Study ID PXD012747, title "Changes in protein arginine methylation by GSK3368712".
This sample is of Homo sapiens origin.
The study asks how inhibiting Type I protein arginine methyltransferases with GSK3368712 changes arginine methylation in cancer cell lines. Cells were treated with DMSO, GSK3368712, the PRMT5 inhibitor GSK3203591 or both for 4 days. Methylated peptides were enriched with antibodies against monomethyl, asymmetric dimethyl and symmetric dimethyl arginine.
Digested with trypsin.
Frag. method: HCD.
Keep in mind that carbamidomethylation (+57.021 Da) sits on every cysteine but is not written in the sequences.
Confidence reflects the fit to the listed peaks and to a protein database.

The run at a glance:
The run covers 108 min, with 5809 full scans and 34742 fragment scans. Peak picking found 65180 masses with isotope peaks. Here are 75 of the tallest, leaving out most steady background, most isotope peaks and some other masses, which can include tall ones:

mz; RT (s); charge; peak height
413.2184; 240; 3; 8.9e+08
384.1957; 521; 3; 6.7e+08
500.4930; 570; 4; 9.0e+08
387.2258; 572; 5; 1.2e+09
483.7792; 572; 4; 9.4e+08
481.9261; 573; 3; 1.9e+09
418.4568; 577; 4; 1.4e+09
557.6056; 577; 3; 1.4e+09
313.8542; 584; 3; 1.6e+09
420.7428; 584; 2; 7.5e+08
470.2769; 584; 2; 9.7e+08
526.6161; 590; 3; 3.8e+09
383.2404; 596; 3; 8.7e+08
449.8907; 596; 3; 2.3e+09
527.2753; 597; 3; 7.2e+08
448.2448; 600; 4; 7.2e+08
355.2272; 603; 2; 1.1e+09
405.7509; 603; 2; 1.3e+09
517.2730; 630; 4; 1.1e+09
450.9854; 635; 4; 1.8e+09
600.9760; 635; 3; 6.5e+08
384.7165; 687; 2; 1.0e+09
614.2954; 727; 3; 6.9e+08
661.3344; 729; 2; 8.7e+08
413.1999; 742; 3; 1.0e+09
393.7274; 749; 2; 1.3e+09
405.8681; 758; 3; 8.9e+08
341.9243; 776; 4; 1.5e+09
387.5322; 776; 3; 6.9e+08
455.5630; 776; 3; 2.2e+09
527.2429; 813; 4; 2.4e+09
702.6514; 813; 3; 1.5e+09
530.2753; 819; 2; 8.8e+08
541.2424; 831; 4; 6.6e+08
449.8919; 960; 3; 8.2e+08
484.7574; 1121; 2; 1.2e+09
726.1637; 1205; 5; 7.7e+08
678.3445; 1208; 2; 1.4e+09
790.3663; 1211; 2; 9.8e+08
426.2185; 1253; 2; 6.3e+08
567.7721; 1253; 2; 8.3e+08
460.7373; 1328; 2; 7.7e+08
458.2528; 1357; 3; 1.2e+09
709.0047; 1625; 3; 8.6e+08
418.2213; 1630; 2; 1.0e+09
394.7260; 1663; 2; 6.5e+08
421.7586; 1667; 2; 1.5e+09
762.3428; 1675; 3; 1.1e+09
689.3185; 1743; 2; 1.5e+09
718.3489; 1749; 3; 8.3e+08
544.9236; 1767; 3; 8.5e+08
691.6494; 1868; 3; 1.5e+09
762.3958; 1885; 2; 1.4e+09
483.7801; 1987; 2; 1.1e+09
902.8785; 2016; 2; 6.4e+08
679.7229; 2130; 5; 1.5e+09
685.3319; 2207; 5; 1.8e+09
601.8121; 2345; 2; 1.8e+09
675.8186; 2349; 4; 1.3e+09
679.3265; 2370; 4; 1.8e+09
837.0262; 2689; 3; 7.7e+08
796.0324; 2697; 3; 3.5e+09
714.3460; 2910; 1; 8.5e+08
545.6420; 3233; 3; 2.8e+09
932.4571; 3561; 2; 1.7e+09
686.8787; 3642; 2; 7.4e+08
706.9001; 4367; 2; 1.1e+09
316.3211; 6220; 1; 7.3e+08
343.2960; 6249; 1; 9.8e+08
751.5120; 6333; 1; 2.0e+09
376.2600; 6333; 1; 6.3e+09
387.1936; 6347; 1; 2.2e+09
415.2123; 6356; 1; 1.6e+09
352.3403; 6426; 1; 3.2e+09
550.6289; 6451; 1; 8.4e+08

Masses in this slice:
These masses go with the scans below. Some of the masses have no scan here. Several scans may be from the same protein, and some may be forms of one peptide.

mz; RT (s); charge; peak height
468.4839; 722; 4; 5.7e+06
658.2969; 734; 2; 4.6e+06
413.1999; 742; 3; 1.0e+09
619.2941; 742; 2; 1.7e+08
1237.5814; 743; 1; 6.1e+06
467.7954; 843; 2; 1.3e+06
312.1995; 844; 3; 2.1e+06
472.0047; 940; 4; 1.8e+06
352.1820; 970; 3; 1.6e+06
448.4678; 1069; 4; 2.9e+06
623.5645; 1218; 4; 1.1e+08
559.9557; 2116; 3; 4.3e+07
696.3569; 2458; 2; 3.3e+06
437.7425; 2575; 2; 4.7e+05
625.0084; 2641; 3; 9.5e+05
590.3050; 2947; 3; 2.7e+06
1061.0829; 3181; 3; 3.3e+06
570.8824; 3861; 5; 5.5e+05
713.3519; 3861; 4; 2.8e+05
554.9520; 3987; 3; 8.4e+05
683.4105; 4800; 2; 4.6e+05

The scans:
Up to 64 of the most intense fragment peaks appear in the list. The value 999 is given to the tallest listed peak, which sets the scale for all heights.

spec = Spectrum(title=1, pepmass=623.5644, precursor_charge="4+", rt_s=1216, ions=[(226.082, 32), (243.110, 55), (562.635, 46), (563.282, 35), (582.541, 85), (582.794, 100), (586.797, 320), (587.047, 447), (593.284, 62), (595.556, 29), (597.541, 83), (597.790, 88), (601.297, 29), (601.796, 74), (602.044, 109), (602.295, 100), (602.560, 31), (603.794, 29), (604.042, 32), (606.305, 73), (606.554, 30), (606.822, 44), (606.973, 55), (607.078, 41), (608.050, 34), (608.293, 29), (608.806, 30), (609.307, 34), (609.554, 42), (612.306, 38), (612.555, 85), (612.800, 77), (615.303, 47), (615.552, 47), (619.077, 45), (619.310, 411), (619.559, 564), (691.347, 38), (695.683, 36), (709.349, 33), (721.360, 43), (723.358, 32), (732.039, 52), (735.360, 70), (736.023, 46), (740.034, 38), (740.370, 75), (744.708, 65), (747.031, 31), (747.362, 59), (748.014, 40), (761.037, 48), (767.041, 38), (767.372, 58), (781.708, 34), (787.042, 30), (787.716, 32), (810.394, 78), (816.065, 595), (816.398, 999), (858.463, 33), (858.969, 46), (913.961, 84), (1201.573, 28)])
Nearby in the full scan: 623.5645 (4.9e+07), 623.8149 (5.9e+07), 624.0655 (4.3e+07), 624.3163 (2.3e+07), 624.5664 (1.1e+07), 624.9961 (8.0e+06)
Proposed sequence: unidentified

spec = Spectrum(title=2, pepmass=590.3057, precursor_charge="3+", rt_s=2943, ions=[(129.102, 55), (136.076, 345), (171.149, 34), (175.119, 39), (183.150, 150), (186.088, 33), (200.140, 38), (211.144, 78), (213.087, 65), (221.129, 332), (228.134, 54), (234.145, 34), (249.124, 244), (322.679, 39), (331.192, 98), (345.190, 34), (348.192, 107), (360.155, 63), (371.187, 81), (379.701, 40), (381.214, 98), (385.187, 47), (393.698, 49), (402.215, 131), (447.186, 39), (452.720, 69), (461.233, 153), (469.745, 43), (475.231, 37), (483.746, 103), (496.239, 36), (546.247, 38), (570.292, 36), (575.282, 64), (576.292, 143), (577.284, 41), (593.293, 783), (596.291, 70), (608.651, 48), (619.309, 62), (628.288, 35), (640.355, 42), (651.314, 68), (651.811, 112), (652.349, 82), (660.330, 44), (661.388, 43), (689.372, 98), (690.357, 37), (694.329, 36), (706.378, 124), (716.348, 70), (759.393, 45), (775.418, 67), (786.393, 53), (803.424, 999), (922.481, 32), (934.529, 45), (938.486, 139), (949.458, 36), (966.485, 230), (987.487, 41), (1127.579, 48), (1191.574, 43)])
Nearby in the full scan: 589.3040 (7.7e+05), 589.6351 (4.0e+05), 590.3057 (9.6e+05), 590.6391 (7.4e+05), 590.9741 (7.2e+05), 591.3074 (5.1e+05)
Proposed sequence: YGR[+14.0157]GQLNYPLPDFSK
Confidence: 0.99
Other possibilities: nothing close
Source protein: Microtubule organization protein AKNA (AKNA, Q7Z591)
Fragment ions:
- y1-H2O, 129.102
- Y immonium, 136.076
- int. PL-CO, 183.150
- int. GQ, 186.088
- int. LN-CO, 200.140
- int. PL, 211.144
- int. PD, 213.087
- int. LN, 228.134
- y2, 234.145
- b6++, 345.190
- int. PDF, 360.155
- y3, 381.214
- b7-NH3++, 393.698
- b7++, 402.215
- int. PDFS, 447.186
- b8-NH3++, 475.231
- b8++, 483.746
- y4, 496.239
- int. PLPDF, 570.292
- y5-H2O, 575.282
- b5, 576.292
- y5, 593.293
- y11-H2O++, 652.349
- b6, 689.372
- y6, 706.378
- b13-H2O++, 759.393
- a7, 775.418
- b7-NH3, 786.393
- b7, 803.424
- a8, 938.486
- b8-NH3, 949.458
- b8, 966.485

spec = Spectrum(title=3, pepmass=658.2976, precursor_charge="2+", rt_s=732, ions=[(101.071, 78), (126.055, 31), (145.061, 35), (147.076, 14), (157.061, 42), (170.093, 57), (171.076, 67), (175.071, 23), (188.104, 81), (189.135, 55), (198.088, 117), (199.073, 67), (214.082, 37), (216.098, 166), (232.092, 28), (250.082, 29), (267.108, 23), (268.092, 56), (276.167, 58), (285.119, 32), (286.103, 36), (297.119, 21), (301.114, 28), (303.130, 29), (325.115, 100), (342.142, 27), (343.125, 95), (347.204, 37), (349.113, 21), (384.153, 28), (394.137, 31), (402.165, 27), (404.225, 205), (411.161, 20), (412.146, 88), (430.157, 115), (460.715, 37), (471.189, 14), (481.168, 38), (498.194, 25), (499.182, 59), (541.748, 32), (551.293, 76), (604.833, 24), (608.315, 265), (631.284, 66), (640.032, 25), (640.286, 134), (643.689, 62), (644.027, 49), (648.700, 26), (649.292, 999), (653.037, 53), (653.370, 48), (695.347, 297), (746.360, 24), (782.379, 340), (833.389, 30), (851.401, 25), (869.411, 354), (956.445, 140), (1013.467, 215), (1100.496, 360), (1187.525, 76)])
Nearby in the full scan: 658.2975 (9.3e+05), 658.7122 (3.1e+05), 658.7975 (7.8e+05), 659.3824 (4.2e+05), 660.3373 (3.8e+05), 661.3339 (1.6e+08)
Proposed sequence: QSSGSSSSGFGASR[+14.0157]
Confidence: 0.99
Other possibilities: nothing close
Source protein: ATP-dependent RNA helicase DDX3Y (DDX3Y, O15523)
Fragment ions:
- a1, 101.071
- int. SG, 145.061
- int. SS-CO, 147.076
- int. SS-H2O, 157.061
- int. SS, 175.071
- a2, 188.104
- y1, 189.135
- b2-H2O, 198.088
- b2-NH3, 199.073
- int. SSG-H2O, 214.082
- b2, 216.098
- int. SSG, 232.092
- y2, 276.167
- b3-H2O, 285.119
- b3-NH3, 286.103
- b3, 303.130
- b4-H2O, 342.142
- b4-NH3, 343.125
- y3, 347.204
- y4, 404.225
- b5-NH3, 430.157
- y12-H2O++, 541.748
- y5, 551.293
- y6, 608.315
- prec-H2O++, 649.292
- y7, 695.347
- y8, 782.379
- y9-H2O, 851.401
- y9, 869.411
- y10, 956.445
- y11, 1013.467
- y12, 1100.496
- y13, 1187.525

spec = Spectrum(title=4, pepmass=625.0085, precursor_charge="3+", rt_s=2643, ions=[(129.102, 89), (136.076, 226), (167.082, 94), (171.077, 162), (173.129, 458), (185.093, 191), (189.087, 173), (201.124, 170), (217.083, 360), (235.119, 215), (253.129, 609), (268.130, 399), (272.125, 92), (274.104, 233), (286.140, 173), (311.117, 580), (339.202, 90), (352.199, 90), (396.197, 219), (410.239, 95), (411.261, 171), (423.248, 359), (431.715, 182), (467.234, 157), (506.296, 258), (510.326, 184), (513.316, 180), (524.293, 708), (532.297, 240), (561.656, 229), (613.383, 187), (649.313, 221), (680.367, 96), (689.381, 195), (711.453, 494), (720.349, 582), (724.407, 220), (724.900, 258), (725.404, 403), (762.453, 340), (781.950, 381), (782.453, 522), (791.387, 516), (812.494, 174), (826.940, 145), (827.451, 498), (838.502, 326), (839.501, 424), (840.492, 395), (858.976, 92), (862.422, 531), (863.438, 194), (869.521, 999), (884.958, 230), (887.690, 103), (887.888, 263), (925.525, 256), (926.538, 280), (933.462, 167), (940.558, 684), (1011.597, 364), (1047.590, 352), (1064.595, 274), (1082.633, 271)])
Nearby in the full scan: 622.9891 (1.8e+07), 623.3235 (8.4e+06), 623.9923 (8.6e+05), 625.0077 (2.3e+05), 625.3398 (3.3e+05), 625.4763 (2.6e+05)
Proposed sequence: [+42.0106]-MHPAGLAAAAAGTPR[+14.0157]LPSK
Confidence: 0.99
Other possibilities: nothing close
Source protein: Isoform 4 of Protein YIF1B (YIF1B, Q5BJH7-4) (or a close relative)
Fragment ions:
- y1-H2O, 129.102
- b2, 311.117
- int. PAGL, 339.202
- b8++, 396.197
- int. PAGLA, 410.239
- b9++, 431.715
- b10++, 467.234
- y10++, 506.296
- b6, 649.313
- y6, 711.453
- b7, 720.349
- y17++, 781.950
- y17++ M+1, 782.453
- b8, 791.387
- y7, 812.494
- b9, 862.422
- y8, 869.521
- b10, 933.462
- y9, 940.558
- y10, 1011.597
- y11, 1082.633

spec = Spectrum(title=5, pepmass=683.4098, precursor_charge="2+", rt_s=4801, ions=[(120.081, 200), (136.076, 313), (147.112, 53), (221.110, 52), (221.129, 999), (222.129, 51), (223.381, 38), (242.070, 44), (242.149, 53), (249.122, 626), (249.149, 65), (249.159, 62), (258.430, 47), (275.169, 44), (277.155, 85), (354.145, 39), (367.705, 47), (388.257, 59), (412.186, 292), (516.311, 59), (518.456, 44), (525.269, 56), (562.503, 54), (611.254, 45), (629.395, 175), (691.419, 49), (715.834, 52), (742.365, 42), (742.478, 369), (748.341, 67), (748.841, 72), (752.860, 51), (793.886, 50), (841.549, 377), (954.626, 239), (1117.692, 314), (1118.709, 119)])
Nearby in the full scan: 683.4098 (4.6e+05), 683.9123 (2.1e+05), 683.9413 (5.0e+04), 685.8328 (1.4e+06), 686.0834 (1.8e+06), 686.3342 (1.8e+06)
Proposed sequence: TFYLVLLQLQK
Confidence: 0.99
Other possibilities: nothing close
Source protein: Charged multivesicular body protein 7 (CHMP7, Q8WUX9)
Fragment ions:
- F immonium, 120.081
- Y immonium, 136.076
- y1, 147.112
- a2, 221.129
- int. LQ, 242.149
- b2, 249.122
- int. YL-CO, 249.159
- y2, 275.169
- int. YL, 277.155
- y3, 388.257
- b3, 412.186
- y4, 516.311
- b4, 525.269
- y5, 629.395
- y6, 742.478
- y7, 841.549
- y8, 954.626
- y9, 1117.692

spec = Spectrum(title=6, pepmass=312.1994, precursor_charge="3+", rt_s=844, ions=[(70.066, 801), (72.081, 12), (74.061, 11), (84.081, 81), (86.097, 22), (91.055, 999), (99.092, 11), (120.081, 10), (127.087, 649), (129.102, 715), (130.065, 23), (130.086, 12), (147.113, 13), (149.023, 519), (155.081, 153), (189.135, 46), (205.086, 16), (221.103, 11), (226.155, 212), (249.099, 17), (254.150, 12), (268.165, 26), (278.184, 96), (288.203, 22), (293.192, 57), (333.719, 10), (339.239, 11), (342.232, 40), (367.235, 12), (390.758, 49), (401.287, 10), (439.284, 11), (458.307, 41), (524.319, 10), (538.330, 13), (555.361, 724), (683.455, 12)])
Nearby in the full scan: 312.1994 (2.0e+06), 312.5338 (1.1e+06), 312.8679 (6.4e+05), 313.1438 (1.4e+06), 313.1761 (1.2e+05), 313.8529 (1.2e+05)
Proposed sequence: GPPKPGLVR[+14.0157]
Confidence: 0.99
Other possibilities: nothing close
Source protein: Transcriptional repressor p66-beta (GATAD2B, Q8WXI9)
Fragment ions:
- P immonium, 70.066
- V immonium, 72.081
- K-NH3 immonium, 84.081
- L/I immonium, 86.097
- a2, 127.087
- b2, 155.081
- y1, 189.135
- int. PK, 226.155
- int. PGL, 268.165
- y5++, 278.184
- y2, 288.203
- y8+++, 293.192
- y6-NH3++, 333.719
- y6++, 342.232
- int. PGLV, 367.235
- y7++, 390.758
- y3, 401.287
- y8++, 439.284
- y4, 458.307
- y5-NH3, 538.330
- y5, 555.361
- y6, 683.455

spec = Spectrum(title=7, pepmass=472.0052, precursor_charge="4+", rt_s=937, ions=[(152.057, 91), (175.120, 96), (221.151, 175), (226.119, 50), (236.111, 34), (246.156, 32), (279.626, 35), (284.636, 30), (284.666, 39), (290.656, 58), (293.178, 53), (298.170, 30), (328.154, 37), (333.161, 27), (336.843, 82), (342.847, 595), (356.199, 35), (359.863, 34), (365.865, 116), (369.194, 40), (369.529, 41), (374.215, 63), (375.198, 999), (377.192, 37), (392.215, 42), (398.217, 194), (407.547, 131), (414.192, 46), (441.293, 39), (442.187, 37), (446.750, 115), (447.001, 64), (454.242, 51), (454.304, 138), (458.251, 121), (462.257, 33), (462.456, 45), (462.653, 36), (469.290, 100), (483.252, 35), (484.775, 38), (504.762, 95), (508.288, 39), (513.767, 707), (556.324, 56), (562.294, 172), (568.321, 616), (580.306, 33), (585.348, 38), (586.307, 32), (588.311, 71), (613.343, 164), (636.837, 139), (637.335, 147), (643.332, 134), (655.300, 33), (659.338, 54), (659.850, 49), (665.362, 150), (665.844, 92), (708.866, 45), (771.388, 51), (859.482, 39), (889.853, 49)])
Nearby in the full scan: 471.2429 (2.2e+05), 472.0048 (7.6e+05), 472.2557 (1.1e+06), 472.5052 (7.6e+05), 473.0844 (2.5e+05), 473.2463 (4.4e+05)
Proposed sequence: AGR[+14.0157]GLSGPCRPPPPPQAR
Confidence: 0.99
Other possibilities: nothing close
Source protein: Serine/threonine-protein kinase 17A (STK17A, Q9UEE5)
Fragment ions:
- y1, 175.120
- int. PQ, 226.119
- y2, 246.156
- y5++, 284.666
- b7-H2O++, 298.170
- b10+++, 342.847
- b4, 356.199
- y3, 374.215
- b11+++, 375.198
- b12+++, 407.547
- int. PCR, 414.192
- a5, 441.293
- y4-NH3, 454.242
- b5, 469.290
- b10-H2O++, 504.762
- y9++, 508.288
- b10++, 513.767
- b6, 556.324
- b11++, 562.294
- y5, 568.321
- a7, 585.348
- y16+++, 586.307
- y10++, 588.311
- b7, 613.343
- y11++, 636.837
- y11++ M+1, 637.335
- b13++, 659.338
- y6, 665.362
- y13++, 708.866
- y8, 859.482

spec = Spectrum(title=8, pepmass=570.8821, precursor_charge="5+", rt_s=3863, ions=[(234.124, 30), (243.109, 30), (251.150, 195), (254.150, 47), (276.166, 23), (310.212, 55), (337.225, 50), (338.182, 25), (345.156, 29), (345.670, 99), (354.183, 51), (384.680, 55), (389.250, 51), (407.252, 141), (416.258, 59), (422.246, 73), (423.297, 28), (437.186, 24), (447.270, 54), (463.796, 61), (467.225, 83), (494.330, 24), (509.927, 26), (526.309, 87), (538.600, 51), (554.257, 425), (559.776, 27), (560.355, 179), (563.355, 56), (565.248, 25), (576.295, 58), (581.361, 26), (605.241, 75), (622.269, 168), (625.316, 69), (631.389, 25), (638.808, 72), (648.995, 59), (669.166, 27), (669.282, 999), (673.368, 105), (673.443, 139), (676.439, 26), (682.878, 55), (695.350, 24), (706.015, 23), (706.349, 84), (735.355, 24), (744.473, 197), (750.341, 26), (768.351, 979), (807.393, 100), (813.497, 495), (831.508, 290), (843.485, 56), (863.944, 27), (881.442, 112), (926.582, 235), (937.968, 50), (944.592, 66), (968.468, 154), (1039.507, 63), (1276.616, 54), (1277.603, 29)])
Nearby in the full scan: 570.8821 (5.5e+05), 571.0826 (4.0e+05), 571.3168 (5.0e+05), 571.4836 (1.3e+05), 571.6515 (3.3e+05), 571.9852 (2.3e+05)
Proposed sequence: GAHNGQGLGNAFLSHISACDGIFHLTR
Confidence: 0.99
Other possibilities: nothing close
Source protein: Obg-like ATPase 1 (OLA1, Q9NTK5)
Fragment ions:
- int. GQG, 243.109
- y2, 276.166
- int. LSH, 338.182
- y3, 389.250
- y7++, 422.246
- b5, 437.186
- y4, 526.309
- y14+++, 538.600
- b12-NH3++, 554.257
- y9++, 559.776
- b6, 565.248
- y15+++, 576.295
- b7-NH3, 605.241
- b7, 622.269
- y16+++, 625.316
- y11++, 638.808
- y17+++, 648.995
- y5, 673.368
- y12++, 695.350
- y19+++, 706.015
- b8, 735.355
- y14++, 807.393
- y7, 843.485
- y15++, 863.944
- y11, 1276.616
Further peaks fit a co-eluting peptide: LHPVILASIVDSYER/3 at m/z 571.32, with b2 251.150, b4 447.270, y3 467.225, b5 560.355, y5 669.282, b6 673.443, b7 744.473, y6 768.351, b8 831.508, b9 944.592, y8 968.468, y9 1039.507

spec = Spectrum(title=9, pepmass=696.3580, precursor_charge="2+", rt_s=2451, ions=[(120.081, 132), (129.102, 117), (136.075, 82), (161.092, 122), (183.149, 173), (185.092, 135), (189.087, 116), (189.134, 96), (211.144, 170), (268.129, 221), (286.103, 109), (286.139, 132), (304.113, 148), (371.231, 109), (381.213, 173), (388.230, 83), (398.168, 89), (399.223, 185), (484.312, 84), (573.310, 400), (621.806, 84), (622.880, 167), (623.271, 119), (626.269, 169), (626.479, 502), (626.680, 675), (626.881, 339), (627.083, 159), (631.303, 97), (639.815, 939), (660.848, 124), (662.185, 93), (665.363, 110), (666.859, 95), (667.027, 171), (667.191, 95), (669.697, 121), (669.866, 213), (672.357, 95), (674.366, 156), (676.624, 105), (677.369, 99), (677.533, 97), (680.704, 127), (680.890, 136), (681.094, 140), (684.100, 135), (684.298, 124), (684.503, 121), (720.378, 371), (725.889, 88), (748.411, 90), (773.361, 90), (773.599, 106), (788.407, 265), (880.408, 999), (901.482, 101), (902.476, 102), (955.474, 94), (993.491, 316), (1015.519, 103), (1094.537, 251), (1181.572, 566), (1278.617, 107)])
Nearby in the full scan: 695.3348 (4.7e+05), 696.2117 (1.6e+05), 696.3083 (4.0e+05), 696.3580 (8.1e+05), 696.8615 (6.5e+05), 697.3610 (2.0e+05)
Proposed sequence: IPSTICFGQGAAR[+14.0157]
Confidence: 0.99
Other possibilities: nothing close
Source protein: Zinc finger protein 511 (ZNF511, Q8NB15)
Fragment ions:
- F immonium, 120.081
- int. ST-CO, 161.092
- a2, 183.149
- int. PS, 185.092
- int. ST, 189.087
- y1, 189.134
- b2, 211.144
- int. PST-H2O, 268.129
- int. PST, 286.139
- a4, 371.231
- b4-H2O, 381.213
- y4, 388.230
- b4, 399.223
- y6, 573.310
- y12-NH3++, 631.303
- y12++, 639.815
- y7, 720.378
- y8, 880.408
- y9, 993.491
- y10, 1094.537
- y11, 1181.572
- y12, 1278.617

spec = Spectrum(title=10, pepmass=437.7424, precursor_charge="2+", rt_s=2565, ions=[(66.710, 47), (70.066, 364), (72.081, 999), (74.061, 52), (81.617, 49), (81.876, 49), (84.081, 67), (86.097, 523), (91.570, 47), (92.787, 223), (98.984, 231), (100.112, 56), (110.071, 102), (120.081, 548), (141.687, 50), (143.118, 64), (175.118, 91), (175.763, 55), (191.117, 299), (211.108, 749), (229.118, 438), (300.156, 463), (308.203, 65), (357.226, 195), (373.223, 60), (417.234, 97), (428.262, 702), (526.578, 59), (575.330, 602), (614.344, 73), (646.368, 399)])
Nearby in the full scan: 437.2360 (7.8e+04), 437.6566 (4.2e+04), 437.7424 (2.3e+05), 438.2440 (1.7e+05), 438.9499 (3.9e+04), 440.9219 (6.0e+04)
Proposed sequence: [+42.0106]-SVAFAAPR[+14.0157]
Confidence: 0.99
Other possibilities: nothing close
Source protein: Protein SSXT (SS18, Q15532)
Fragment ions:
- P immonium, 70.066
- V immonium, 72.081
- F immonium, 120.081
- b2-H2O, 211.108
- b2, 229.118
- b3, 300.156
- y3, 357.226
- y7++, 373.223
- y4, 428.262
- y5, 575.330
- y6, 646.368

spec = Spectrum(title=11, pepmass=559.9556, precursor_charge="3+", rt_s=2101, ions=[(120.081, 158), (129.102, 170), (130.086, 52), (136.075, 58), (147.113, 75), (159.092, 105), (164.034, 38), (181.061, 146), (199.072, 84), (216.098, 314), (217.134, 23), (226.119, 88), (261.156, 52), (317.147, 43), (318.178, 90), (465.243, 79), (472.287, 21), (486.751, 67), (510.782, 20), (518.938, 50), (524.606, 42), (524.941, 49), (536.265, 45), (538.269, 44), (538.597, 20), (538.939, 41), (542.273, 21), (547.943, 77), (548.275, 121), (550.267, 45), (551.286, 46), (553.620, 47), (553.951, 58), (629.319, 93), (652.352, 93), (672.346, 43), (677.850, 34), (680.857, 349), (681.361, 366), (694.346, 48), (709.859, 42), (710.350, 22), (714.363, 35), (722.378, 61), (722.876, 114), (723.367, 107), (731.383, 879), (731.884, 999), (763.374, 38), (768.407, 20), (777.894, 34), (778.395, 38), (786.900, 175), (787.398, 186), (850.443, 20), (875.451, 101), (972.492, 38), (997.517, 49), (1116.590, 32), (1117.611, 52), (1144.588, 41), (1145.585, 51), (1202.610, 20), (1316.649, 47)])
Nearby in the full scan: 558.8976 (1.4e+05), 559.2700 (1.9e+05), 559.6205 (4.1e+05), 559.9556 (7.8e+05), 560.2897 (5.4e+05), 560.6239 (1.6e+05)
Proposed sequence: not identified

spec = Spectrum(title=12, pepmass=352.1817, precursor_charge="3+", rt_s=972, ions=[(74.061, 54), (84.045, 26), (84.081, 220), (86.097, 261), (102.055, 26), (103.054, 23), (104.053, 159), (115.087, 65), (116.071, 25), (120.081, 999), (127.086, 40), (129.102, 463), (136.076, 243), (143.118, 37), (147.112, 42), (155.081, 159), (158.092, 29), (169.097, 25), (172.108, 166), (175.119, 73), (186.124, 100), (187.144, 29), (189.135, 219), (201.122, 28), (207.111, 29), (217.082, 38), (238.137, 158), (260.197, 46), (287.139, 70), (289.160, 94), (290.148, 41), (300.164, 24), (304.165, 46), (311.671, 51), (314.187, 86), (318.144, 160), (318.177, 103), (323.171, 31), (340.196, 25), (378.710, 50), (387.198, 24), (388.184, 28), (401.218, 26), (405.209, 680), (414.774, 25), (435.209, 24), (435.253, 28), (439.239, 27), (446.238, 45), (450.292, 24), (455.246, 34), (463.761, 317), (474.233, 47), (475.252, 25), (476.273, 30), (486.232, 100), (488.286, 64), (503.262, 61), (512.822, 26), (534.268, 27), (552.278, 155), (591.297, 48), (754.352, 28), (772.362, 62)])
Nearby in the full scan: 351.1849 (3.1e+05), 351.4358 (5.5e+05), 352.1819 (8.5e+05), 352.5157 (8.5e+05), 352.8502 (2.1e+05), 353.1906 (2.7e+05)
Proposed sequence: GKPGYFSER[+14.0157]
Confidence: 0.98
Other possibilities: nothing close
Source protein: ATP-dependent RNA helicase DDX3Y (DDX3Y, O15523)
Fragment ions:
- E-H2O immonium, 84.045
- K-NH3 immonium, 84.081
- E immonium, 102.055
- F immonium, 120.081
- int. PG-CO, 127.086
- Y immonium, 136.076
- int. PG, 155.081
- b2-NH3, 169.097
- y1-NH3, 172.108
- b2, 186.124
- y1, 189.135
- int. SE, 217.082
- y2-H2O, 300.164
- int. PGY, 318.144
- y2, 318.177
- b4-NH3, 323.171
- b4, 340.196
- y3-H2O, 387.198
- y3-NH3, 388.184
- y3, 405.209
- y7++, 435.209
- int. KPGY, 446.238
- b5-NH3, 486.232
- b5, 503.262
- y4-H2O, 534.268
- y4, 552.278
- y6-H2O, 754.352
- y6, 772.362

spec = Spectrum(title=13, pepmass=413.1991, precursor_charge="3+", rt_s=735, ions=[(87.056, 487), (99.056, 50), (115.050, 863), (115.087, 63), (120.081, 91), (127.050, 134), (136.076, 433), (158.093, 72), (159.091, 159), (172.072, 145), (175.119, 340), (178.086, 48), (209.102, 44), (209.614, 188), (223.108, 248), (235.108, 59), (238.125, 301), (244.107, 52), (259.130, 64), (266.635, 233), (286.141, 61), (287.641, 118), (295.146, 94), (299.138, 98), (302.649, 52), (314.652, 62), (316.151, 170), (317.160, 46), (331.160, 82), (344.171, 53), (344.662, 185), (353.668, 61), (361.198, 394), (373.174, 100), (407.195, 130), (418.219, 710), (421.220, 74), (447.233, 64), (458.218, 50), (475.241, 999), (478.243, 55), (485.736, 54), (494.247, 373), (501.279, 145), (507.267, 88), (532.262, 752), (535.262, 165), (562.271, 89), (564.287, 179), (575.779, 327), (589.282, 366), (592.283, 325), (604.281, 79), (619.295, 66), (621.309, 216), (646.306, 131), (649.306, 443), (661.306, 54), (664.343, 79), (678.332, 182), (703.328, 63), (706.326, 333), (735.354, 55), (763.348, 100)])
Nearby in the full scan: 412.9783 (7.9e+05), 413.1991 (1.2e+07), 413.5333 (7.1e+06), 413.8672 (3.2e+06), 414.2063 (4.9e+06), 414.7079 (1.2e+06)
Proposed sequence: SYR[+14.0157]GGGGGGGGWR
Confidence: 0.99
Other possibilities: nothing close
Source protein: Transformer-2 protein homolog beta (TRA2B, P62995)
Fragment ions:
- int. GG-CO, 87.056
- int. GG, 115.050
- Y immonium, 136.076
- y1-NH3, 158.093
- W immonium, 159.091
- int. GGG, 172.072
- y1, 175.119
- y3++, 209.614
- a2, 223.108
- y4++, 238.125
- int. GW, 244.107
- b5-H2O++, 259.130
- y5++, 266.635
- b6-H2O++, 287.641
- y6++, 295.146
- b7-H2O++, 316.151
- y2-NH3, 344.171
- b8-H2O++, 344.662
- b8++, 353.668
- y2, 361.198
- b9-H2O++, 373.174
- prec-H2O+++, 407.195
- y3, 418.219
- b3, 421.220
- y4-NH3, 458.218
- y4, 475.241
- b4, 478.243
- y11-NH3++, 485.736
- y11++, 494.247
- a5, 507.267
- y5, 532.262
- b5, 535.262
- a6, 564.287
- y12++, 575.779
- y6, 589.282
- b6, 592.283
- prec++, 619.295
- a7, 621.309
- y7, 646.306
- b7, 649.306
- a8, 678.332
- y8, 703.328
- b8, 706.326
- a9, 735.354
- b9, 763.348

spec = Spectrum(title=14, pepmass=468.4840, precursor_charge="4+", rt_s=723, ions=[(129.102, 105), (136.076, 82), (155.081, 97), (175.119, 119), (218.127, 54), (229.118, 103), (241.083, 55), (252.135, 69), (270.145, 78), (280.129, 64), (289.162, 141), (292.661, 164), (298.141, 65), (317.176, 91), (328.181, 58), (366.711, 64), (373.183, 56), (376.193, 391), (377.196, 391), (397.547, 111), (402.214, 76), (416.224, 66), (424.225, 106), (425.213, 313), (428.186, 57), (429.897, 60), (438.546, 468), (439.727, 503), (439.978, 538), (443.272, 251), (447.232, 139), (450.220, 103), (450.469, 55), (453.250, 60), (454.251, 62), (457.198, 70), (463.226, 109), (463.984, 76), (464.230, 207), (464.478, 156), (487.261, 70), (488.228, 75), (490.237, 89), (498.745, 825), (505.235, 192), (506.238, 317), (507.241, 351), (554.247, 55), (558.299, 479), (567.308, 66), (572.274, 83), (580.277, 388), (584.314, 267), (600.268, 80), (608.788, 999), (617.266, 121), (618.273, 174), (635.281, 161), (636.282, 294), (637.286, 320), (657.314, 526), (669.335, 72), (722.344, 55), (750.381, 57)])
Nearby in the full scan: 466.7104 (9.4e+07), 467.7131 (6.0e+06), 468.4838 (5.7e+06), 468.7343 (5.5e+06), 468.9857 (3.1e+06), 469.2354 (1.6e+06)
Proposed sequence: DSR[+14.0157]GKPGYFSER[+14.0157]GSGSR
Confidence: 0.85
Other possibilities: nothing close
Source protein: ATP-dependent RNA helicase DDX3Y (DDX3Y, O15523)
Fragment ions:
- Y immonium, 136.076
- int. PG, 155.081
- y1, 175.119
- y6++, 317.176
- b6++, 328.181
- b3, 373.183
- y8++, 425.213
- y12+++, 438.546
- y16++++, 439.727
- y16++++ M+1, 439.978
- int. SR[+14.0157]GK, 443.272
- y5, 463.226
- prec-H2O++++, 463.984
- prec-NH3++++, 464.230
- prec-NH3++++ M+1, 464.478
- y9-NH3++, 490.237
- y9++, 498.745
- b5, 558.299
- y10++, 580.277
- y11++, 608.788
- y12++, 657.314

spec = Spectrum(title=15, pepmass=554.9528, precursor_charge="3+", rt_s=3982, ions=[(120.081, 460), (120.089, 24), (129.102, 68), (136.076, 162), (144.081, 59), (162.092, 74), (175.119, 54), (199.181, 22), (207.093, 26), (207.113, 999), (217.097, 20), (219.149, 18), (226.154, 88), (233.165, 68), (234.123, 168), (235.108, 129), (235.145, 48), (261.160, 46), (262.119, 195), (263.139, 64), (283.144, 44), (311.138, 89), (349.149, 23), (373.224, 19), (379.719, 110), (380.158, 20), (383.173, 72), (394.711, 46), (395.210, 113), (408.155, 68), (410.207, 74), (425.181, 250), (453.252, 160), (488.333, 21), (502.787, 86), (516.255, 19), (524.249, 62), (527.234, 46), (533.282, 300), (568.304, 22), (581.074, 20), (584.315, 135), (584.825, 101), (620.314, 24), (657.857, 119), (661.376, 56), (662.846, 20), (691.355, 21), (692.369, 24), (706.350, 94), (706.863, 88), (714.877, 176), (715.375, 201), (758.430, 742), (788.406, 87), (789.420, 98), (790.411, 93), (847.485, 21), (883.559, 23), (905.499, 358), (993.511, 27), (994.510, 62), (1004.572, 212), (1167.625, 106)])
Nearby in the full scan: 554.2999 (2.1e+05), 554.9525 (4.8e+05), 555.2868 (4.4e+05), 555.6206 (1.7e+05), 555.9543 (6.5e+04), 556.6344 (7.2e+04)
Proposed sequence: SFNFYVFPKPFNR
Confidence: 0.99
Other possibilities: nothing close
Source protein: Poly(A)-specific ribonuclease PARN (PARN, O95453)
Fragment ions:
- F immonium, 120.081
- Y immonium, 136.076
- y1, 175.119
- a2, 207.113
- b2-H2O, 217.097
- int. PK, 226.154
- int. FN-CO, 234.123
- b2, 235.108
- int. YV-CO, 235.145
- int. FN, 262.119
- int. YV, 263.139
- int. FY-CO, 283.144
- int. FY, 311.138
- b3, 349.149
- int. FPK, 373.224
- y6++, 379.719
- int. FYV, 410.207
- int. NFY, 425.181
- y7++, 453.252
- y8++, 502.787
- y4-NH3, 516.255
- int. NFYV, 524.249
- y4, 533.282
- y9++, 584.315
- y10++, 657.857
- y5, 661.376
- y11-NH3++, 706.350
- y11++, 714.877
- y11++ M+1, 715.375
- y6, 758.430
- y12++, 788.406
- y7, 905.499
- y8, 1004.572
- y9, 1167.625

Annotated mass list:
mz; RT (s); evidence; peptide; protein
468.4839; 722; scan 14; DSR[+14.0157]GKPGYFSER[+14.0157]GSGSR; DDX3Y
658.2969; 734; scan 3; QSSGSSSSGFGASR[+14.0157]; DDX3Y
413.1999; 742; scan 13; SYR[+14.0157]GGGGGGGGWR; TRA2B
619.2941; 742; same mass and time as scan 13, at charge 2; SYR[+14.0157]GGGGGGGGWR; TRA2B
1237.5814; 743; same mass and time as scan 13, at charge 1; SYR[+14.0157]GGGGGGGGWR; TRA2B
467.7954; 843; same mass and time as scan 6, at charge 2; GPPKPGLVR[+14.0157]; GATAD2B
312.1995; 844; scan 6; GPPKPGLVR[+14.0157]; GATAD2B
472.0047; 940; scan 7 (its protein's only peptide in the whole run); AGR[+14.0157]GLSGPCRPPPPPQAR; STK17A (rests on one peptide)
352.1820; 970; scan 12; GKPGYFSER[+14.0157]; DDX3Y
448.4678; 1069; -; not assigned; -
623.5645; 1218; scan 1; not assigned; -
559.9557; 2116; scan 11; not assigned; -
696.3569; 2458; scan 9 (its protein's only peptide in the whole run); IPSTICFGQGAAR[+14.0157]; ZNF511 (rests on one peptide)
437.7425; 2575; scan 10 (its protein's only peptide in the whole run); [+42.0106]-SVAFAAPR[+14.0157]; SS18 (rests on one peptide)
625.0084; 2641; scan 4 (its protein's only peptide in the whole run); [+42.0106]-MHPAGLAAAAAGTPR[+14.0157]LPSK; YIF1B (or a close relative) (rests on one peptide)
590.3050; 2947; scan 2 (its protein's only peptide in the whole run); YGR[+14.0157]GQLNYPLPDFSK; AKNA (rests on one peptide)
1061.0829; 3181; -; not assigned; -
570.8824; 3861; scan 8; GAHNGQGLGNAFLSHISACDGIFHLTR; OLA1
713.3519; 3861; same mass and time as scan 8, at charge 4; GAHNGQGLGNAFLSHISACDGIFHLTR; OLA1
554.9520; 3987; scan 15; SFNFYVFPKPFNR; PARN
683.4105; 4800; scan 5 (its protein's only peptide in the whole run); TFYLVLLQLQK; CHMP7 (rests on one peptide)

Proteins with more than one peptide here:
- Scans 3, 12 and 14: 3 peptides of ATP-dependent RNA helicase DDX3Y (DDX3Y, O15523). These scans cover residues 76-92 and 602-615 of its 660 residues.